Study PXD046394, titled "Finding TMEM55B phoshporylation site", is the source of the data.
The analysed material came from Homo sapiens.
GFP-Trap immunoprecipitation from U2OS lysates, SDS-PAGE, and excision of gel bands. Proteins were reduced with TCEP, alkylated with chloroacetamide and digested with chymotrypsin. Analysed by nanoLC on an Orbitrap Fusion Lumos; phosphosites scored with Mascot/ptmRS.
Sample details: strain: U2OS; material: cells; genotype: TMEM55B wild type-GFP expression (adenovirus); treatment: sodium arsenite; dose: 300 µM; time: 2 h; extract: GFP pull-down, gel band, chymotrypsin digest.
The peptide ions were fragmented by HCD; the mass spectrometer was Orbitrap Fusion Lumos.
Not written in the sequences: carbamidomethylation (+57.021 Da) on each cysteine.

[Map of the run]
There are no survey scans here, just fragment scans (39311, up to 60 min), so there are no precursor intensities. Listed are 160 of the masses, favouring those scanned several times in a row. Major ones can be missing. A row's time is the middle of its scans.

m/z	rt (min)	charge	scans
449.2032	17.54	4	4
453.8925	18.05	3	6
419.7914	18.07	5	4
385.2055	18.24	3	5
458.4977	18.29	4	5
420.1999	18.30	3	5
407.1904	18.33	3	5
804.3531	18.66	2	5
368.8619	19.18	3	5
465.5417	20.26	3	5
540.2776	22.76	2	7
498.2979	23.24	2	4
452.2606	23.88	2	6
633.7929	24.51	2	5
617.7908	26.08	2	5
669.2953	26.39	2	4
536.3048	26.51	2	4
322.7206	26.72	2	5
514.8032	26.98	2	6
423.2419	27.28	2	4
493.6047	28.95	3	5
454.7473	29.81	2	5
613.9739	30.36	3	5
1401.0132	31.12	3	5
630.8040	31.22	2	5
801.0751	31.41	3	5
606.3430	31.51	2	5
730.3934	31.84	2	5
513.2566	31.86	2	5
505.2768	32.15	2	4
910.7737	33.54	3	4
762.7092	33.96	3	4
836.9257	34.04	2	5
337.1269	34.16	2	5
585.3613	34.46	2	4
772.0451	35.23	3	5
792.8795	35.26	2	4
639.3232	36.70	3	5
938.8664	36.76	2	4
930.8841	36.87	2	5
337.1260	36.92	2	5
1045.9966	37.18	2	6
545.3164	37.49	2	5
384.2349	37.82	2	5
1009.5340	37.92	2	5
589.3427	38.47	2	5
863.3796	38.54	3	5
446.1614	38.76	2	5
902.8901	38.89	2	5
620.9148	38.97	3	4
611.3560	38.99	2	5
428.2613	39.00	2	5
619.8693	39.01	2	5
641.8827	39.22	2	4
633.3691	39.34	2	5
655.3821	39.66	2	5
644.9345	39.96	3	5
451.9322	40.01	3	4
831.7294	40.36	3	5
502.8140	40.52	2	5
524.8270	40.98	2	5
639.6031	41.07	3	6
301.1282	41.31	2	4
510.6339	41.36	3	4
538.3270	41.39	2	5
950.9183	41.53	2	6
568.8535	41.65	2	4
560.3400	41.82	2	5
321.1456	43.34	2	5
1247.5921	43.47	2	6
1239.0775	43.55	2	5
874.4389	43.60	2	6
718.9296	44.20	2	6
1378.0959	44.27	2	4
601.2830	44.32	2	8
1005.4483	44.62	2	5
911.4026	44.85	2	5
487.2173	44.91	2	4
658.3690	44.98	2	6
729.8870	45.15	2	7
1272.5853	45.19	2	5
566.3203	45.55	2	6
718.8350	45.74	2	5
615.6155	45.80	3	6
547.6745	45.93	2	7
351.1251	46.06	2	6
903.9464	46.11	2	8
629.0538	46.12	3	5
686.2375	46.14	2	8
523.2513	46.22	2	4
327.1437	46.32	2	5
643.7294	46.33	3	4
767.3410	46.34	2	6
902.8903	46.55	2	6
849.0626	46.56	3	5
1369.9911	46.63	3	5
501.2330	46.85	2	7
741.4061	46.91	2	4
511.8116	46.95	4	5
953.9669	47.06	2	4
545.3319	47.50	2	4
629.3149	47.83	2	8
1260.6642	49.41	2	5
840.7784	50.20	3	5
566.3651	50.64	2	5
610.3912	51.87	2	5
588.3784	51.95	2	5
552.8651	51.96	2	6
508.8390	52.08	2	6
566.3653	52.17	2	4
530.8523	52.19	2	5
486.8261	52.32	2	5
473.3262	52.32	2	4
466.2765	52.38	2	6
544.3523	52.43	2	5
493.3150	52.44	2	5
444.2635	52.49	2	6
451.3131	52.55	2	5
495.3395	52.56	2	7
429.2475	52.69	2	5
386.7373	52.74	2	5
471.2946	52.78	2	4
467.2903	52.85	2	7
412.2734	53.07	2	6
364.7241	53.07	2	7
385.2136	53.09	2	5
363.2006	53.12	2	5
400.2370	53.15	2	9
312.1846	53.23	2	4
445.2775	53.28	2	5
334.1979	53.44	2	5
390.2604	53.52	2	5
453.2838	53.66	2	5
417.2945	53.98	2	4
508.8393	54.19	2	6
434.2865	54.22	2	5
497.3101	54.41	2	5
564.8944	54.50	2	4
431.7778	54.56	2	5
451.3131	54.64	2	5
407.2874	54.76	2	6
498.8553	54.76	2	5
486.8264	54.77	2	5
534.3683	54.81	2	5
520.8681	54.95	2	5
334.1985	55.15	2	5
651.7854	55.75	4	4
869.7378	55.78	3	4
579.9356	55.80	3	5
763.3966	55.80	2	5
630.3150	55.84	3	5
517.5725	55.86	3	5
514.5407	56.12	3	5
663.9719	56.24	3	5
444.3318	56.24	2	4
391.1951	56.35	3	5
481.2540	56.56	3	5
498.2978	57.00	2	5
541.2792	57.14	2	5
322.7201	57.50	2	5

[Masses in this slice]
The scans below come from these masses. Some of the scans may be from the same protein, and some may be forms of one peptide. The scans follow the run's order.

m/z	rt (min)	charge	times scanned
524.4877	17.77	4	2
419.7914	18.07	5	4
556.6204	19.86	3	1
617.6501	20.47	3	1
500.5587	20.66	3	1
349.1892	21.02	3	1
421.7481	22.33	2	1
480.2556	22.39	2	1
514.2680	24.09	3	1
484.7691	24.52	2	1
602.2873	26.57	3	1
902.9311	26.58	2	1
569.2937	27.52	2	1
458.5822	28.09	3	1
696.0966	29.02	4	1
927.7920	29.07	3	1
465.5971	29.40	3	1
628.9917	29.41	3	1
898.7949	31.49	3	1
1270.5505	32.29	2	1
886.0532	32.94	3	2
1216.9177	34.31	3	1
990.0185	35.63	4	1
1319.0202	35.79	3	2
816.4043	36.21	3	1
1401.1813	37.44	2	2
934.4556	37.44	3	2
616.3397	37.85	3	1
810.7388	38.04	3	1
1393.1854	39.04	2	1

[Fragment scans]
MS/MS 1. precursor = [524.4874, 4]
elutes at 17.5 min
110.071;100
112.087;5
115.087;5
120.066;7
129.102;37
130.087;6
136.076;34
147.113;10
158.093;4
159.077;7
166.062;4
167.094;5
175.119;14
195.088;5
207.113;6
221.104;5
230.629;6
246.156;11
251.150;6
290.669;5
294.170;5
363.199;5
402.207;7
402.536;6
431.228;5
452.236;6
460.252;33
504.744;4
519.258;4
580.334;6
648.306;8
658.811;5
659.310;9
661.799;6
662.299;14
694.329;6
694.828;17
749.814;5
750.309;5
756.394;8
Best candidate: HRHPLDHDCSGEGHPTSR - probable, 90%
Source protein: AN1-type zinc finger protein 2B (ZFAND2B, Q8WV99)
Assignments: Imm-H = 110.071; Imm-R-NH3 = 112.087; y1-NH3 = 158.093; internal-GH-CO = 167.094; y1 = 175.119; internal-GH = 195.088; b3-H2O++ = 207.113; y4++ = 230.629; b2 = 294.170; y3 = 363.199; b3 = 431.228; y4 = 460.252; b8++ = 504.744; b13++ = 749.814; b13++ M+1 = 750.309; b6 = 756.394

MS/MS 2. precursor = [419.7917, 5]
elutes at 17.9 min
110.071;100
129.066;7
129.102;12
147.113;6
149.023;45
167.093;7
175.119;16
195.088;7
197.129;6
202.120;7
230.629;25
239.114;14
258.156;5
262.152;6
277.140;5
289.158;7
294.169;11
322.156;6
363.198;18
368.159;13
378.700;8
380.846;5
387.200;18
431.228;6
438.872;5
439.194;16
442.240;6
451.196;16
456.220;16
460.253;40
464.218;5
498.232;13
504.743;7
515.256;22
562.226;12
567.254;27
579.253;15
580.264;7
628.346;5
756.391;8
Same neutral mass as scan 1, in a different charge state and at about the same time. The peaks in common include that scan's b2, b3, b6, b8++, y1, y3, y4 and y4++.
Best candidate: HRHPLDHDCSGEGHPTSR - secure, 99%
Source protein: AN1-type zinc finger protein 2B (ZFAND2B, Q8WV99)
Assignments: Imm-H = 110.071; internal-GH-CO = 167.093; y1 = 175.119; internal-GH = 195.088; y4++ = 230.629; y2 = 262.152; b2-NH3 = 277.140; b2 = 294.169; y3 = 363.198; b6++ = 378.700; b3 = 431.228; y4-H2O = 442.240; y4 = 460.253; y9++ = 464.218; b8++ = 504.743; b6 = 756.391
Probably co-isolated: THEAQIQEM[Oxidation]R (3+), giving b2 = 239.114; y2 = 322.156; b3 = 368.159; b4 = 439.194; y3 = 451.196; b5 = 567.254; y4 = 579.253

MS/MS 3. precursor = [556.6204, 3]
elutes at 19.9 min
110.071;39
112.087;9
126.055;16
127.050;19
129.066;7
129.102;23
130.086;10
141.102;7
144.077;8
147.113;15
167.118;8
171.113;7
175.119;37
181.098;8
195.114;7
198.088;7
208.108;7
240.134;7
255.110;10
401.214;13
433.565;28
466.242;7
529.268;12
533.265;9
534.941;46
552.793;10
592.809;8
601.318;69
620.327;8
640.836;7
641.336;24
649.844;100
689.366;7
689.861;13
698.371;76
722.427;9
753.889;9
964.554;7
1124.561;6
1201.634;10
Best candidate: GSQPPPAAESQSSLRR - probable, 90%
Source protein: Band 4.1-like protein 2 (EPB41L2, O43491)
Assignments: Imm-R-NH3 = 112.087; b2-H2O = 127.050; internal-PP-CO = 167.118; y1 = 175.119; internal-PP = 195.114; internal-PAA = 240.134; b3-H2O = 255.110; y10++ = 552.793; y11-NH3++ = 592.809; y11++ = 601.318; y12-H2O++ = 640.836; y12-NH3++ = 641.336; y12++ = 649.844; y13-H2O++ = 689.366; y13-NH3++ = 689.861; y13++ = 698.371; y14-NH3++ = 753.889; y11 = 1201.634

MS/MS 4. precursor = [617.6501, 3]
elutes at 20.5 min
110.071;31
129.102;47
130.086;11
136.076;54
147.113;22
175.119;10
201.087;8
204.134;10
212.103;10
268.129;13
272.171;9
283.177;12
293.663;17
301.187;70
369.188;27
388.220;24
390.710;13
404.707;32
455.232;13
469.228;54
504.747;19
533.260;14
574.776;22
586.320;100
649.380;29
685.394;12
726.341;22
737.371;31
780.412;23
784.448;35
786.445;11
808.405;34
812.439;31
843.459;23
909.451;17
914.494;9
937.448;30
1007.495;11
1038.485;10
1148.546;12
Best candidate: HRELSGGAEAGTVPTSPGK - secure, 99%
Source protein: Ras GTPase-activating protein 4 (RASA4, O43374) (or a close relative)
Assignments: Imm-H = 110.071; y1-H2O = 129.102; y1-NH3 = 130.086; y1 = 147.113; internal-AE = 201.087; y2 = 204.134; y3-H2O = 283.177; y6++ = 293.663; y3 = 301.187; b7++ = 369.188; y4 = 388.220; b8++ = 404.707; b9++ = 469.228; b10++ = 504.747; b11++ = 533.260; b12-H2O++ = 574.776; y6 = 586.320; y7 = 685.394; b7 = 737.371; a8 = 780.412; b8 = 808.405; y9 = 843.459; a9 = 909.451; y10 = 914.494; b9 = 937.448; b12-H2O = 1148.546

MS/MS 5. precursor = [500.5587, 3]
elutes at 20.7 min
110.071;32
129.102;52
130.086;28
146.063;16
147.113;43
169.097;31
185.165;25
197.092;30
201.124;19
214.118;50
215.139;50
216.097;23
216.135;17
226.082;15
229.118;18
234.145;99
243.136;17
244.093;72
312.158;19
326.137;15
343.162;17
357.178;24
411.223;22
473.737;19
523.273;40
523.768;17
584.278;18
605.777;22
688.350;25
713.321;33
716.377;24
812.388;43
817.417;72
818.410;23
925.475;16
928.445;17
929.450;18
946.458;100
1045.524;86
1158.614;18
Best candidate: MSAPQHCPEDISK - probable, 90%
Source protein: Tyrosine-protein kinase Fer (FER, P16591)
Assignments: Imm-H = 110.071; y1-H2O = 129.102; y1-NH3 = 130.086; y1 = 147.113; y2-H2O = 216.135; y2 = 234.145; y10++ = 605.777; y6 = 688.350
Probably co-isolated: VNEIVETNRPDSK (3+), giving b2 = 214.118; b3 = 343.162; y7 = 817.417; y8 = 946.458; y9 = 1045.524; y10 = 1158.614

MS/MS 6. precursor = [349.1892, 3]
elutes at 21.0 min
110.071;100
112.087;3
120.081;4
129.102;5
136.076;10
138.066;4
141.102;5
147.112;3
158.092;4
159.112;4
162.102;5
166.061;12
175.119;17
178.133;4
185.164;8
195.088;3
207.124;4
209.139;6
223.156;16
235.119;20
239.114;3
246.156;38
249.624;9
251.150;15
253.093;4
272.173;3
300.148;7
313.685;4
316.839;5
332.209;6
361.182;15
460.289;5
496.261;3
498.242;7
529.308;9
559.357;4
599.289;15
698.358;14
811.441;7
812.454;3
Best candidate: LELSDLEAR - probable, 90%
Source protein: Nik-related protein kinase (NRK, Q7Z2Y5)
Assignments: Imm-R-NH3 = 112.087; y1-NH3 = 158.092; y1 = 175.119; y2 = 246.156

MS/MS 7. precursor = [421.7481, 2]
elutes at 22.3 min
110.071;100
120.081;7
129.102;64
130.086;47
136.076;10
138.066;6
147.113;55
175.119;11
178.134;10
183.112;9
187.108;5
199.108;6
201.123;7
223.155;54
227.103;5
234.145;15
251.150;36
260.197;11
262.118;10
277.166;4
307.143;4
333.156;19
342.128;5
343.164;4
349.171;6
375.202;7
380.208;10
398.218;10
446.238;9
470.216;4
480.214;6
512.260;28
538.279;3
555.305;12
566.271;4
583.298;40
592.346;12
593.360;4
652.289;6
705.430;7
Best candidate: HIFNAIK - secure, 99%
Source protein: Rab5 GDP/GTP exchange factor (RABGEF1, Q9UJ41)
Assignments: Imm-H = 110.071; Imm-F = 120.081; y1-H2O = 129.102; y1-NH3 = 130.086; y1 = 147.113; a2 = 223.155; b2 = 251.150; y2 = 260.197; internal-FN = 262.118; internal-FNA = 333.156; internal-IFN = 375.202; b3-H2O = 380.208; b3 = 398.218; internal-IFNA = 446.238; b4 = 512.260; a5 = 555.305; b5-NH3 = 566.271; b5 = 583.298; y5 = 592.346; y6 = 705.430

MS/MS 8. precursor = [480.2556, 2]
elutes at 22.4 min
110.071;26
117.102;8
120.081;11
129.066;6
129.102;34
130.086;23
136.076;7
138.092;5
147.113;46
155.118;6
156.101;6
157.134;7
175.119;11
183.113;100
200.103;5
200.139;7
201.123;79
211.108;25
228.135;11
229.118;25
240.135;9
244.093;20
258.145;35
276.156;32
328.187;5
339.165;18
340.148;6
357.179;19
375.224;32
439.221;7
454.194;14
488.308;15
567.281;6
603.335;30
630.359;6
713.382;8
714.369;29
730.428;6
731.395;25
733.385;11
Best candidate: EVQDIVEK - secure, 99%
Source protein: Rab5 GDP/GTP exchange factor (RABGEF1, Q9UJ41)
Assignments: y1-H2O = 129.102; y1-NH3 = 130.086; y1 = 147.113; internal-VQ-CO = 200.139; a2 = 201.123; b2-H2O = 211.108; internal-VQ = 228.135; b2 = 229.118; internal-QD = 244.093; y2-H2O = 258.145; y2 = 276.156; internal-DIV = 328.187; b3-H2O = 339.165; b3-NH3 = 340.148; b3 = 357.179; y3 = 375.224; b4-H2O = 454.194; y4 = 488.308; b5-H2O = 567.281; y5 = 603.335; y6-H2O = 713.382; y6-NH3 = 714.369; y6 = 731.395

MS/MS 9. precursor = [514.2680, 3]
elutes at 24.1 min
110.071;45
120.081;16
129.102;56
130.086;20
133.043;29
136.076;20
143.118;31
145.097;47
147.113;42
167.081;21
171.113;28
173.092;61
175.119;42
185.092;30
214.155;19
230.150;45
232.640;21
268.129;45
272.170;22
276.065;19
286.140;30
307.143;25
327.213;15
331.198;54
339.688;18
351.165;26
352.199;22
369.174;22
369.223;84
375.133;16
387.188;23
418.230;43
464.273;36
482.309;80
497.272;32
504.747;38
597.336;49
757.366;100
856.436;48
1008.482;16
Best candidate: RGIHVDQSDLLCK - secure, 99%
Source protein: Rab5 GDP/GTP exchange factor (RABGEF1, Q9UJ41)
Assignments: Imm-H = 110.071; y1-H2O = 129.102; y1-NH3 = 130.086; Imm-C(cam) = 133.043; y1 = 147.113; b4++ = 232.640; y2 = 307.143; b3 = 327.213; b6++ = 339.688; b4 = 464.273; b9++ = 504.747; b9 = 1008.482
Probably co-isolated: TAVCDIPPR (2+), giving b2 = 173.092; y1 = 175.119; y2 = 272.170; y3 = 369.223; y4 = 482.309; y5 = 597.336; y6 = 757.366; y7 = 856.436

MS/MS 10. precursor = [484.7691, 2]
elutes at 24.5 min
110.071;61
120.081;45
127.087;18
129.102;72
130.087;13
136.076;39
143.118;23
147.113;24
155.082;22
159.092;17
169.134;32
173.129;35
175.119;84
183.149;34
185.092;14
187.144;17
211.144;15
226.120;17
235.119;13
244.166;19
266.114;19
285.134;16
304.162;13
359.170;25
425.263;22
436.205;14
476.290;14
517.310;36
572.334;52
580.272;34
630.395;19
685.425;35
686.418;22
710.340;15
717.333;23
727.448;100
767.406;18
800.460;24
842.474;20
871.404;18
Best candidate: EGPLFIHR - secure, 98%
Source protein: Ras GTPase-activating protein 4 (RASA4, O43374) (or a close relative)
Assignments: Imm-H = 110.071; Imm-F = 120.081; y1 = 175.119; b3-H2O = 266.114; y3 = 425.263; y4 = 572.334; y5 = 685.425

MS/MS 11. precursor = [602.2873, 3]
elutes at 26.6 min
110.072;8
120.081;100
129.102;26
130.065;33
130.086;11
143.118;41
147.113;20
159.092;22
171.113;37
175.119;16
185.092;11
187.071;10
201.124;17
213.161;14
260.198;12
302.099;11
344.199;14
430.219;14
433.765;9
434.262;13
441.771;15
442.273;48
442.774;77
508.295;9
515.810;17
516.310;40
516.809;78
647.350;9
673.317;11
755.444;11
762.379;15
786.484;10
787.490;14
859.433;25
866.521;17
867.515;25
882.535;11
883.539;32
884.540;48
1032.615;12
Best candidate: KQEAESWSPDACLGVK - probable, 90%
Source protein: Rab5 GDP/GTP exchange factor (RABGEF1, Q9UJ41)
Assignments: b2-H2O++ = 120.081; y1-H2O = 129.102; y1-NH3 = 130.086; y1 = 147.113; Imm-W = 159.092; b3-NH3++ = 185.092; y8++ = 430.219; y6 = 647.350; b6 = 673.317; y7 = 762.379; y8 = 859.433

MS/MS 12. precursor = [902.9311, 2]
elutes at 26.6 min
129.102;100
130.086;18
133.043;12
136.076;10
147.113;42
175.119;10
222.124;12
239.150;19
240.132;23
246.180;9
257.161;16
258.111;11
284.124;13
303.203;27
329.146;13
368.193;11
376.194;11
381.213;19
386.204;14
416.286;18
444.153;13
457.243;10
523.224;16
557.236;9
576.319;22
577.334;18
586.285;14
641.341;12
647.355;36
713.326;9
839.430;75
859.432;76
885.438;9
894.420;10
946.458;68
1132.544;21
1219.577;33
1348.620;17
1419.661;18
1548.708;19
The same neutral mass as scan 11, at another charge and at about the same time. Recurring here: that scan's y1, y6 and y8.
Best candidate: KQEAESWSPDACLGVK - secure, 99%
Source protein: Rab5 GDP/GTP exchange factor (RABGEF1, Q9UJ41)
Assignments: y1-H2O = 129.102; y1-NH3 = 130.086; Imm-C(cam) = 133.043; y1 = 147.113; b2-H2O = 239.150; b2-NH3 = 240.132; y2 = 246.180; b2 = 257.161; internal-QE = 258.111; internal-PDA = 284.124; y3 = 303.203; internal-QEA = 329.146; b3-H2O = 368.193; b3 = 386.204; y4 = 416.286; internal-PDAC = 444.153; b4 = 457.243; internal-PDACL = 557.236; y5 = 576.319; b5 = 586.285; y6 = 647.355; y8 = 859.432; precursor-NH3++ = 894.420; y9 = 946.458; y10 = 1132.544; y11 = 1219.577; y12 = 1348.620; y13 = 1419.661; y14 = 1548.708

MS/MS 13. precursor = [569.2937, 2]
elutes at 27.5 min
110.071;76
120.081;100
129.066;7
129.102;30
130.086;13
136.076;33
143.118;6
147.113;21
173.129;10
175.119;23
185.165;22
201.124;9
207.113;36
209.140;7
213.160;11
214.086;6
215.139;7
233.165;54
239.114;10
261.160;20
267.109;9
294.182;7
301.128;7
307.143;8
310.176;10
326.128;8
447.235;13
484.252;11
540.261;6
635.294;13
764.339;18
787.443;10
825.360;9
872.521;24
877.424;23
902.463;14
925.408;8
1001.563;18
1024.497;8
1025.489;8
Best candidate: LFLEGMHYK - secure, 99%
Source protein: Rab5 GDP/GTP exchange factor (RABGEF1, Q9UJ41)
Assignments: Imm-H = 110.071; Imm-F = 120.081; y1-H2O = 129.102; y1-NH3 = 130.086; Imm-Y = 136.076; y1 = 147.113; a2 = 233.165; b2 = 261.160; internal-HY = 301.128; y2 = 310.176; internal-GMH = 326.128; y3 = 447.235; y5 = 635.294; y6 = 764.339; y7 = 877.424; y8 = 1024.497

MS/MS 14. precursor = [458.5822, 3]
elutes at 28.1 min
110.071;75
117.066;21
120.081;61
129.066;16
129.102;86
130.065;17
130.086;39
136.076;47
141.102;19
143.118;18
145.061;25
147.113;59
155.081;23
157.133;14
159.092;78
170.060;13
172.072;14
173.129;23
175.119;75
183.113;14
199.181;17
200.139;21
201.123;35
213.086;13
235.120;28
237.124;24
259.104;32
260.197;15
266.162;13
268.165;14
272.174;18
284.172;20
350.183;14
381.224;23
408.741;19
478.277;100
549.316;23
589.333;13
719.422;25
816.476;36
Best candidate: SGNLWPGLAPPHK - secure, 99%
Source protein: Ubiquitin carboxyl-terminal hydrolase 33 (USP33, Q8TEY7)
Assignments: Imm-H = 110.071; a2 = 117.066; y1-H2O = 129.102; y1-NH3 = 130.086; b2 = 145.061; y1 = 147.113; internal-PG = 155.081; Imm-W = 159.092; internal-GN = 172.072; internal-PH = 235.120; b3 = 259.104; y2-H2O = 266.162; internal-PGL = 268.165; y2 = 284.172; y3 = 381.224; y8++ = 408.741; y4 = 478.277; y5 = 549.316; y7 = 719.422; y8 = 816.476

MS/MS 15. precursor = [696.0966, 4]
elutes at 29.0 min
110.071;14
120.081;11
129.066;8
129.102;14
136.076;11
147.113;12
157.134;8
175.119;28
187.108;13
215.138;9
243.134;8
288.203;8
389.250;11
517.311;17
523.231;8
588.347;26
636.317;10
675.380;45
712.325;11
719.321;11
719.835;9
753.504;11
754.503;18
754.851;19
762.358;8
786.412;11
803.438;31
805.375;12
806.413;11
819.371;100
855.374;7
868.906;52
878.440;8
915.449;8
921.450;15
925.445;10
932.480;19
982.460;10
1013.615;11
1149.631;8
Best candidate: DVGCSGLHRPQTEAEVLEQSAQTLR - secure, 99%
Source protein: Ras GTPase-activating protein 4 (RASA4, O43374) (or a close relative)
Assignments: Imm-H = 110.071; y1 = 175.119; a2 = 187.108; internal-TL = 215.138; internal-LE = 243.134; y2 = 288.203; y3 = 389.250; y4 = 517.311; y5 = 588.347; y6 = 675.380; b14++ = 754.851; y7-NH3 = 786.412; y7 = 803.438; b15++ = 819.371; b16++ = 868.906; y8-NH3 = 915.449; b17++ = 925.445; y8 = 932.480; b9 = 982.460

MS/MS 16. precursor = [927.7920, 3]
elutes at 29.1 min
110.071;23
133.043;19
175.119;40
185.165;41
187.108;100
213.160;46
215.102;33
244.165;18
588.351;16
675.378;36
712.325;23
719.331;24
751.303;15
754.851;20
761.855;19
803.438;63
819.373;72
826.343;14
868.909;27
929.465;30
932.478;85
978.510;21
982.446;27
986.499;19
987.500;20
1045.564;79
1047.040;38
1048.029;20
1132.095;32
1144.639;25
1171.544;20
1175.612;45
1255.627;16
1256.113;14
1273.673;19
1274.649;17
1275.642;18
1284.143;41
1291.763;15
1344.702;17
Same neutral mass as scan 15, at another charge and at about the same time. Shared peaks include scan 15's b14++, b15++, b16++, y1, y5, y6, y7 and y8.
Best candidate: DVGCSGLHRPQTEAEVLEQSAQTLR - secure, 99%
Source protein: Ras GTPase-activating protein 4 (RASA4, O43374) (or a close relative)
Assignments: Imm-H = 110.071; Imm-C(cam) = 133.043; y1 = 175.119; internal-VL-CO = 185.165; a2 = 187.108; internal-VL = 213.160; b2 = 215.102; y5 = 588.351; y6 = 675.378; b13++ = 719.331; b14++ = 754.851; y7 = 803.438; b15++ = 819.373; b8 = 826.343; b16++ = 868.909; y8 = 932.478; y17++ = 978.510; b9 = 982.446; y9 = 1045.564; y18++ = 1047.040; y20++ = 1132.095; y10 = 1144.639; y21++ = 1175.612; y22++ = 1255.627; y11 = 1273.673; y23++ = 1284.143; y12 = 1344.702

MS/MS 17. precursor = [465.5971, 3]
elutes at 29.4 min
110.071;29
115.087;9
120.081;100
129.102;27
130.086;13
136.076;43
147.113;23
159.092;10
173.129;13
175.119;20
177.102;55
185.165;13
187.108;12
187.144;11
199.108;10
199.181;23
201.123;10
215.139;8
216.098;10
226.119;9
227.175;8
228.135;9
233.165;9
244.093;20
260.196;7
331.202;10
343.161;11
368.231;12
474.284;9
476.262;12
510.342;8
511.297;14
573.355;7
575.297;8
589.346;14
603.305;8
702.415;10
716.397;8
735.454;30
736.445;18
Best candidate: GFNEVIPQHLLK - probable, 90%
Source protein: E3 ubiquitin-protein ligase SMURF2 (SMURF2, Q9HAU4)
Assignments: Imm-H = 110.071; Imm-F = 120.081; y1-H2O = 129.102; y1-NH3 = 130.086; y1 = 147.113; a2 = 177.102; y3++ = 187.144; internal-LL-CO = 199.181; internal-NE-CO = 216.098; internal-PQ = 226.119; internal-LL = 227.175; internal-NE = 244.093; y2 = 260.196; internal-NEV = 343.161; y6++ = 368.231; internal-IPQH = 476.262; y4 = 510.342; internal-PQHLL = 589.346; y6 = 735.454

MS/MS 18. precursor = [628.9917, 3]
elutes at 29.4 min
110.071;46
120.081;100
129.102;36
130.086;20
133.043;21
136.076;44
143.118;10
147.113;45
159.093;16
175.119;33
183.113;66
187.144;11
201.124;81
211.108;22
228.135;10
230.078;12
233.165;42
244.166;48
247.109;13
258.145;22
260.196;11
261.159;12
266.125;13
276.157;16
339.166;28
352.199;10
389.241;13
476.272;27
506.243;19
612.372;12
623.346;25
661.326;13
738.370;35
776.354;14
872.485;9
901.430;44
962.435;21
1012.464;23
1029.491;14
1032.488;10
Best candidate: LFTIHQIDACTNNLPK - probable, 90%
Source protein: E3 ubiquitin-protein ligase SMURF2 (SMURF2, Q9HAU4)
Assignments: Imm-H = 110.071; Imm-F = 120.081; y1-H2O = 129.102; y1-NH3 = 130.086; Imm-C(cam) = 133.043; y1 = 147.113; a2 = 233.165; y2 = 244.166; b2 = 261.159; internal-TIH = 352.199; y9 = 1032.488
Probably co-isolated: EVQYDFSLEK (2+), giving y2 = 276.157; y3 = 389.241; y4 = 476.272; y6 = 738.370; y7 = 901.430; y8 = 1029.491

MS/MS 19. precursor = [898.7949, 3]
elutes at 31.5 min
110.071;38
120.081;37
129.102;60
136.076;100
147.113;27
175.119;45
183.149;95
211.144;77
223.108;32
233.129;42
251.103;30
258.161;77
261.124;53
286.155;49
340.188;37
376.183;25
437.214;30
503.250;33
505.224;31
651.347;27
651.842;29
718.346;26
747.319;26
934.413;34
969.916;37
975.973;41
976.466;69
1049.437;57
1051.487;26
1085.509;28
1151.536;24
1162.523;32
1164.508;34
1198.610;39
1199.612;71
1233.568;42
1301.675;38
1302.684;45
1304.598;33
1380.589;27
Best candidate: YPLEIKPPNQPLAAIDSENVENDK - secure, 99%
Source protein: Rab5 GDP/GTP exchange factor (RABGEF1, Q9UJ41)
Assignments: y1-H2O = 129.102; Imm-Y = 136.076; y1 = 147.113; a2 = 233.129; b2 = 261.124; internal-PLE = 340.188; y3 = 376.183; internal-PPNQ = 437.214; b4 = 503.250; y4 = 505.224; y8 = 934.413; y18++ = 975.973; y18++ M+1 = 976.466; y9 = 1049.437; y10 = 1162.523; y11 = 1233.568; y12 = 1304.598

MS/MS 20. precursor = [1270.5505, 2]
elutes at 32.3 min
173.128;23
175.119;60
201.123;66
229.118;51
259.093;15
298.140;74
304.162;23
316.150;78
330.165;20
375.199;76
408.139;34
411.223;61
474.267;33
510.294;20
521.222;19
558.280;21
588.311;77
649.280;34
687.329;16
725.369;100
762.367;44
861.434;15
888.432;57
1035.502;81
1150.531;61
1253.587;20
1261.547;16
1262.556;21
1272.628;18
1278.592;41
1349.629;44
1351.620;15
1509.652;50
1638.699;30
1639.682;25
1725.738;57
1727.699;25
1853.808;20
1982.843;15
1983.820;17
Best candidate: DLSIEEQSECAQDFYHNVAER - secure, 99%
Source protein: Rab5 GDP/GTP exchange factor (RABGEF1, Q9UJ41)
Assignments: y1 = 175.119; a2 = 201.123; b2 = 229.118; internal-EE = 259.093; b3-H2O = 298.140; y2 = 304.162; b3 = 316.150; internal-SIE = 330.165; y3 = 375.199; b4-H2O = 411.223; y4 = 474.267; b5 = 558.280; y5 = 588.311; b6 = 687.329; y6 = 725.369; y7 = 888.432; y8 = 1035.502; y9 = 1150.531; precursor-H2O++ = 1261.547; y10 = 1278.592; y11 = 1349.629; y12 = 1509.652; y13 = 1638.699; y14 = 1725.738; y15 = 1853.808; y16 = 1982.843

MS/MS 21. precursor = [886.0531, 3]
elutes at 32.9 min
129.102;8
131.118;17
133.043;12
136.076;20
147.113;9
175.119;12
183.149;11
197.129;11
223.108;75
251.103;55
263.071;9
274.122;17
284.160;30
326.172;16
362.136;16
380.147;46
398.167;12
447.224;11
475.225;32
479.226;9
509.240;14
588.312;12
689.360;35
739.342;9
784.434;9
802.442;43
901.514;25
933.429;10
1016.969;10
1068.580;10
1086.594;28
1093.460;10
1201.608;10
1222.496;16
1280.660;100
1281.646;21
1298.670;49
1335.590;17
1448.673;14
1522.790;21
Best candidate: ICM[Oxidation]DSPIDCVLLECGHMVTCTK at M+1 - probable, 90%
Source protein: E3 ubiquitin-protein ligase rififylin (RFFL, Q8WZ73)
Assignments: y1-H2O = 129.102; Imm-C(cam) = 133.043; y1 = 147.113; b2 = 274.122; y4 = 509.240; y6 = 739.342; y8 = 933.429; y17++ = 1016.969; y9 = 1093.460; y10 = 1222.496; y11 = 1335.590; y12 = 1448.673

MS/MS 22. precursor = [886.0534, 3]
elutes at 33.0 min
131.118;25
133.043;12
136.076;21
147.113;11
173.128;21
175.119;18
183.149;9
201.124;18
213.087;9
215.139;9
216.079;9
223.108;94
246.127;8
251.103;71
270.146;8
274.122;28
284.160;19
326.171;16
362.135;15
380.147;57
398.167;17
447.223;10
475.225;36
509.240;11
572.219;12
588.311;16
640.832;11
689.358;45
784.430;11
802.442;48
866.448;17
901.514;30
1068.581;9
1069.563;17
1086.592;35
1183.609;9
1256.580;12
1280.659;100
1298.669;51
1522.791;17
Best candidate: ICMDSPIDCVLLECGHM[Oxidation]VTCTK at M+1 - outside chance, 20%; ICM[Oxidation]DSPIDCVLLECGHMVTCTK at M+1 - outside chance, 10%; none of these - favoured, 70%
Source protein: E3 ubiquitin-protein ligase rififylin (RFFL, Q8WZ73), if the peptide is right
Assignments for the leading candidate: Imm-C(cam) = 133.043; y1 = 147.113; a2 = 246.127; b2 = 274.122; y4 = 509.240

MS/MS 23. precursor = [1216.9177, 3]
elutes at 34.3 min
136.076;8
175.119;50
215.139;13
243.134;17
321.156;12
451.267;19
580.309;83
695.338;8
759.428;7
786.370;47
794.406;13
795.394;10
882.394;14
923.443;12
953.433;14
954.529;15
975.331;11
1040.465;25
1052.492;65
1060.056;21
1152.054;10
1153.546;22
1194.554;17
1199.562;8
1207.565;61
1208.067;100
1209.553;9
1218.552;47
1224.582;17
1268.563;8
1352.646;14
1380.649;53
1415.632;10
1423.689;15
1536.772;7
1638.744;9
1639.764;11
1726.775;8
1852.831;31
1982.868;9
Best candidate: SLAETKPQVPSCQEEEDLALAQALSASEAEYQR - probable, 90%
Source protein: AN1-type zinc finger protein 2B (ZFAND2B, Q8WV99)
Assignments: Imm-Y = 136.076; y1 = 175.119; y15-H2O++ = 795.394; y7 = 882.394; y8 = 953.433; b9 = 954.529; y9 = 1040.465; y10 = 1153.546; y11-NH3 = 1207.565; y11 = 1224.582; y12 = 1352.646; y13 = 1423.689; y14 = 1536.772

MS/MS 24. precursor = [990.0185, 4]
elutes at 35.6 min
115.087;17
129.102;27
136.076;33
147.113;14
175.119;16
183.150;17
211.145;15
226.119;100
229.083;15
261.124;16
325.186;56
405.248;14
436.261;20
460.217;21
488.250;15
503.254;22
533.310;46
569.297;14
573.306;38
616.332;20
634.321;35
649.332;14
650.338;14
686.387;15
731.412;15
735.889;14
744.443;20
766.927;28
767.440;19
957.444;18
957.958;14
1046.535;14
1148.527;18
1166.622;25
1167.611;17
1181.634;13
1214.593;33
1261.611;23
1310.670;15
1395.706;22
Best candidate: YPLEIKPPNQPLAAIDSENVENDKLPPPLQPQVYAG at M+2 - uncertain, 45%; YPLEIKPPNQPLAAIDSEN[Deamidated]VENDKLPPPLQPQVYAG at M+1 - outside chance, 10%; none of these - uncertain, 45%
Source protein: Rab5 GDP/GTP exchange factor (RABGEF1, Q9UJ41), if the peptide is right
Assignments for the leading candidate: Imm-Y = 136.076; b2 = 261.124; internal-PQV = 325.186; internal-LPPP = 405.248; internal-PQVY = 488.250; b4 = 503.254; internal-PPPLQ = 533.310; b5 = 616.332; y6 = 634.321; b13++ = 731.412; b6 = 744.443; b14++ = 766.927; y11 = 1166.622

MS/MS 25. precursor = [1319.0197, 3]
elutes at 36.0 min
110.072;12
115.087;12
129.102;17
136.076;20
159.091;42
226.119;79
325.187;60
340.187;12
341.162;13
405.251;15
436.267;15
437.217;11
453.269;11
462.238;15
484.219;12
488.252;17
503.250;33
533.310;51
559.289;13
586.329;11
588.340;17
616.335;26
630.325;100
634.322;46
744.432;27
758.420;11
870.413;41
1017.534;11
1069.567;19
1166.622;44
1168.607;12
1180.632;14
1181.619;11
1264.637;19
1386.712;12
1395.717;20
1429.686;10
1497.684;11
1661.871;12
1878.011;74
Best candidate: YPLEIKPPNQPLAAIDSENVENDKLPPPLQPQVYAG - uncertain, 60%; none of these - uncertain, 40%
Source protein: Rab5 GDP/GTP exchange factor (RABGEF1, Q9UJ41), if the peptide is right
Assignments: Imm-Y = 136.076; internal-PQV = 325.187; internal-PLE = 340.187; internal-LPPP = 405.251; internal-PPNQ = 437.217; internal-PLEI = 453.269; internal-QVYA = 462.238; internal-PQVY = 488.252; b4 = 503.250; internal-PPPLQ = 533.310; internal-PQVYA = 559.289; a5 = 588.340; b5 = 616.335; y6 = 634.322; b6 = 744.432; b14-NH3++ = 758.420; y10 = 1069.567; y11 = 1166.622; b10 = 1180.632; b25-NH3++ = 1386.712; y31-NH3++ = 1661.871

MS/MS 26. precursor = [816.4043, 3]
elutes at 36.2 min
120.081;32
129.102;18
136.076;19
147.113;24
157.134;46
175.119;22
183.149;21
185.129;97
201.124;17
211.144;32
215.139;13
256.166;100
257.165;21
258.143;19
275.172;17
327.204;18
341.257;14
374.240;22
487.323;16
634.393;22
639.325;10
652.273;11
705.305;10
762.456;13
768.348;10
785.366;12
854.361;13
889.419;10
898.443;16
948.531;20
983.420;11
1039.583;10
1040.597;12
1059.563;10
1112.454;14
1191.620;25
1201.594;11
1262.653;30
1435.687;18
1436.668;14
Best candidate: LGM[Oxidation]QGPGQLIPLIEETTSTECR at M+1 - probable, 90%
Source protein: Ras GTPase-activating protein 4 (RASA4, O43374) (or a close relative)
Assignments: y1 = 175.119; y5 = 652.273; b8-NH3 = 768.348; b8 = 785.366; y7 = 854.361; b9 = 898.443; y8 = 983.420; y9 = 1112.454; y12 = 1435.687

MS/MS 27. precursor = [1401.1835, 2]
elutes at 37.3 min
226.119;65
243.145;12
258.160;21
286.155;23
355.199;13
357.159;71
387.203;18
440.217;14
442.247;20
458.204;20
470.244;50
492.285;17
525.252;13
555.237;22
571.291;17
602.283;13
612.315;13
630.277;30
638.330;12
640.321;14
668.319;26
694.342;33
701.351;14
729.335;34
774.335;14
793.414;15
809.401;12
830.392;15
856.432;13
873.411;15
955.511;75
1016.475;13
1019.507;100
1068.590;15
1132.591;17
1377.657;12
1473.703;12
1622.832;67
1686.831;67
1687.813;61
Best candidate: WVTPQMLCVPVNEDIPEVSDM[Oxidation]VVK - probable, 90%
Source protein: Rab5 GDP/GTP exchange factor (RABGEF1, Q9UJ41)
Assignments: a2 = 258.160; b2 = 286.155; internal-PQM = 357.159; b3 = 387.203; internal-PVNE = 440.217; internal-TPQM = 458.204; internal-PQML = 470.244; y4 = 492.285; internal-PVNED = 555.237; b5 = 612.315; internal-PQMLC = 630.277; y6 = 694.342; y7 = 793.414; b7 = 856.432; y9-CH4SO = 955.511; b8 = 1016.475; y9 = 1019.507; y10-CH4SO = 1068.590; y10 = 1132.591; y15-CH4SO = 1622.832; y15 = 1686.831

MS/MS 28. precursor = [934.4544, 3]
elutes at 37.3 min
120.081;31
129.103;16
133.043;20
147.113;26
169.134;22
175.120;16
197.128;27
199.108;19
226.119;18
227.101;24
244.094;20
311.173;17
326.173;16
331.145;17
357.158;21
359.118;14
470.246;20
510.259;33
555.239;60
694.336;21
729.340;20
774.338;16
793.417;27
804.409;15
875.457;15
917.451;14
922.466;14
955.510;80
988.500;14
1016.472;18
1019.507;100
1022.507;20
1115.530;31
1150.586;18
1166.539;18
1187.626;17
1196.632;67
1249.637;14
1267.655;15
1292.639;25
Same neutral mass as scan 27, in a different charge state and at about the same time. The peaks in common include that scan's b8, y6, y7 and y9.
Best candidate: WVTPQMLCVPVNEDIPEVSDM[Oxidation]VVK - probable, 90%
Source protein: Rab5 GDP/GTP exchange factor (RABGEF1, Q9UJ41)
Assignments: y1-H2O = 129.103; Imm-C(cam) = 133.043; y1 = 147.113; internal-PVN = 311.173; internal-DIP = 326.173; internal-PQM = 357.158; internal-NED = 359.118; internal-PQML = 470.246; y9++ = 510.259; internal-PVNED = 555.239; y6 = 694.336; internal-PQMLCV = 729.340; y7 = 793.417; y8 = 922.466; y9-CH4SO = 955.510; b8 = 1016.472; y9 = 1019.507; b9 = 1115.530

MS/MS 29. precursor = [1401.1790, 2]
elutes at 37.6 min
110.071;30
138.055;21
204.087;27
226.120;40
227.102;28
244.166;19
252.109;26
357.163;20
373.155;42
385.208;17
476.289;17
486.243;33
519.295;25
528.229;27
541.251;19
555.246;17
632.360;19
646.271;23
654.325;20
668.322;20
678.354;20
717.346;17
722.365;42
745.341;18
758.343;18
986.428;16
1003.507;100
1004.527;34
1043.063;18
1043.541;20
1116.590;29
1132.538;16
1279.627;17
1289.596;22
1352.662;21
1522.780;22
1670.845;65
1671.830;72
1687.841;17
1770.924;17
Best candidate: WVTPQM[Oxidation]LCVPVNEDIPEVSDMVVK - uncertain, 60%; none of these - uncertain, 40%
Source protein: Rab5 GDP/GTP exchange factor (RABGEF1, Q9UJ41), if the peptide is right
Assignments: internal-PQM[Oxidation] = 373.155; y4 = 476.289; internal-PEVSD = 528.229; internal-PQM[Oxidation]LC = 646.271; internal-PVNEDI = 668.322; y6 = 678.354; y9 = 1003.507; y10 = 1116.590; y15 = 1670.845

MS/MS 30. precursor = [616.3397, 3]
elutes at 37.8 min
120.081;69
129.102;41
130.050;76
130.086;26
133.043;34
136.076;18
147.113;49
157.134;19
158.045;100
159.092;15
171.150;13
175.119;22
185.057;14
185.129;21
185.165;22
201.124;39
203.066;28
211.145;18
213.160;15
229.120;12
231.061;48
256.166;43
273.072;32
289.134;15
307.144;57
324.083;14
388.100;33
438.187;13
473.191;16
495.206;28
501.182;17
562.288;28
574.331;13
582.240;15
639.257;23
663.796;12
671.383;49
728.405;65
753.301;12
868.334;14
Best candidate: PYSTLPIFSLGPSALQR - probable, 90%
Source protein: Protein spire homolog 1 (SPIRE1, Q08AE8)
Assignments: Imm-F = 120.081; Imm-Y = 136.076; y1 = 175.119; b5 = 562.288; y5 = 574.331; y6 = 671.383; y7 = 728.405

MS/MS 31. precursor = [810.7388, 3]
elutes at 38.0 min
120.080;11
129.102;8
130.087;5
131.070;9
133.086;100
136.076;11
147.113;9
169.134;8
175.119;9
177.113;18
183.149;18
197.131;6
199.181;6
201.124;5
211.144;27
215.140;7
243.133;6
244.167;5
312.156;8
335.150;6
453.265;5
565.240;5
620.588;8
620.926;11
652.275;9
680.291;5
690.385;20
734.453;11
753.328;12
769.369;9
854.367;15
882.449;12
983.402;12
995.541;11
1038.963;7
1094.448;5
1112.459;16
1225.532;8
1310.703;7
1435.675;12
Best candidate: LGMQGPGQLIPLIEETTSTECR - secure, 99%
Source protein: Ras GTPase-activating protein 4 (RASA4, O43374) (or a close relative)
Assignments: y1 = 175.119; y2 = 335.150; y4 = 565.240; y5 = 652.275; y6 = 753.328; b8 = 769.369; y7 = 854.367; b9 = 882.449; y8 = 983.402; b10 = 995.541; y9-H2O = 1094.448; y9 = 1112.459; y10 = 1225.532; y12 = 1435.675

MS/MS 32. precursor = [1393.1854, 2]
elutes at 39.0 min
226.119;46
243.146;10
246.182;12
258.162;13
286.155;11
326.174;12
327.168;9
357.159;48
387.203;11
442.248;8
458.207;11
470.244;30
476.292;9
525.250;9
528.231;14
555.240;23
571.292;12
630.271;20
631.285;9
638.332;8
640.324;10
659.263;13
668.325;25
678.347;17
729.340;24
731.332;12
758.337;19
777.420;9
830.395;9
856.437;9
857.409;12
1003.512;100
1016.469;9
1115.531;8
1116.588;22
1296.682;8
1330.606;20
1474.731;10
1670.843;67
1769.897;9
Relative to scan 28, this peptide measures about 15.99 Da lighter. Shared peaks include scan 28's b8 and b9. Shifted by that mass: that scan's y6 to 678.347, y7 to 777.420, y9 to 1003.512.
Best candidate: WVTPQMLCVPVNEDIPEVSDMVVK - secure, 99%
Source protein: Rab5 GDP/GTP exchange factor (RABGEF1, Q9UJ41)
Assignments: internal-PQ = 226.119; y2 = 246.182; a2 = 258.162; b2 = 286.155; internal-DIP = 326.174; internal-TPQ = 327.168; internal-PQM = 357.159; b3 = 387.203; internal-TPQM = 458.207; internal-PQML = 470.244; y4 = 476.292; internal-PEVSD = 528.231; internal-PVNED = 555.240; internal-PQMLC = 630.271; internal-PVNEDI = 668.325; y6 = 678.347; y13-NH3++ = 729.340; y7 = 777.420; b7 = 856.437; y9 = 1003.512; b8 = 1016.469; b9 = 1115.531; y10 = 1116.588; y13 = 1474.731; y15 = 1670.843; y16 = 1769.897

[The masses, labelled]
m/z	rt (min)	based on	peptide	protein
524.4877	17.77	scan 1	HRHPLDHDCSGEGHPTSR	ZFAND2B
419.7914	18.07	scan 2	HRHPLDHDCSGEGHPTSR	ZFAND2B
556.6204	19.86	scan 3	GSQPPPAAESQSSLRR	EPB41L2
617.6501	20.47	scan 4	HRELSGGAEAGTVPTSPGK	RASA4 (or a close relative)
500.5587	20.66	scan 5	MSAPQHCPEDISK	FER
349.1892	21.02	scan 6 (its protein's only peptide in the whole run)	LELSDLEAR	NRK (rests on one peptide)
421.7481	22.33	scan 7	HIFNAIK	RABGEF1
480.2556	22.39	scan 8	EVQDIVEK	RABGEF1
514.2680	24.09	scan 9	RGIHVDQSDLLCK	RABGEF1
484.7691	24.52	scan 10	EGPLFIHR	RASA4 (or a close relative)
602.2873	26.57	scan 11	KQEAESWSPDACLGVK	RABGEF1
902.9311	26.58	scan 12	KQEAESWSPDACLGVK	RABGEF1
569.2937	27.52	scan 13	LFLEGMHYK	RABGEF1
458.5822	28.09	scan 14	SGNLWPGLAPPHK	USP33
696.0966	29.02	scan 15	DVGCSGLHRPQTEAEVLEQSAQTLR	RASA4 (or a close relative)
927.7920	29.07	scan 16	DVGCSGLHRPQTEAEVLEQSAQTLR	RASA4 (or a close relative)
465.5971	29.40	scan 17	GFNEVIPQHLLK	SMURF2
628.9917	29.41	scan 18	LFTIHQIDACTNNLPK	SMURF2
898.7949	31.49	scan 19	YPLEIKPPNQPLAAIDSENVENDK	RABGEF1
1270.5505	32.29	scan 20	DLSIEEQSECAQDFYHNVAER	RABGEF1
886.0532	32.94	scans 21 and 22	ICM[Oxidation]DSPIDCVLLECGHMVTCTK at M+1	RFFL
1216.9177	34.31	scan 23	SLAETKPQVPSCQEEEDLALAQALSASEAEYQR	ZFAND2B
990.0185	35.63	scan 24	YPLEIKPPNQPLAAIDSENVENDKLPPPLQPQVYAG at M+2 (only a guess)	RABGEF1, if the peptide is right
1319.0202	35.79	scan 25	YPLEIKPPNQPLAAIDSENVENDKLPPPLQPQVYAG (uncertain)	RABGEF1, if the peptide is right
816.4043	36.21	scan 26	LGM[Oxidation]QGPGQLIPLIEETTSTECR at M+1	RASA4 (or a close relative)
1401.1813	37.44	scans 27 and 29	WVTPQMLCVPVNEDIPEVSDM[Oxidation]VVK	RABGEF1
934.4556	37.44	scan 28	WVTPQMLCVPVNEDIPEVSDM[Oxidation]VVK	RABGEF1
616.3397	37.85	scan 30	PYSTLPIFSLGPSALQR	SPIRE1
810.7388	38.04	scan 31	LGMQGPGQLIPLIEETTSTECR	RASA4 (or a close relative)
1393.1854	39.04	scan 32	WVTPQMLCVPVNEDIPEVSDMVVK	RABGEF1

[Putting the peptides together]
- Scans 1, 2 and 23: 2 peptides of AN1-type zinc finger protein 2B (ZFAND2B, Q8WV99). These scans cover residues 126-143 and 209-241 of its 257 residues.
- Scans 4, 10, 15, 16, 26 and 31: 4 peptides of Ras GTPase-activating protein 4 (RASA4, O43374). These scans cover residues 282-303, 393-417, 570-577 and 745-763 of its 803 residues. Each could also come from a close relative.
- Scans 7, 8, 9, 11, 12, 13, 19, 20, 27, 28 and 32: 8 peptides of Rab5 GDP/GTP exchange factor (RABGEF1, Q9UJ41). These scans cover residues 8-20, 162-170, 172-192, 247-270, 297-303, 393-408 and 448-479 of its 491 residues. Scans 24, 25 and 29 may belong here too.
- Scans 17 and 18: 2 peptides of E3 ubiquitin-protein ligase SMURF2 (SMURF2, Q9HAU4). These scans cover residues 604-615 and 697-712 of its 748 residues.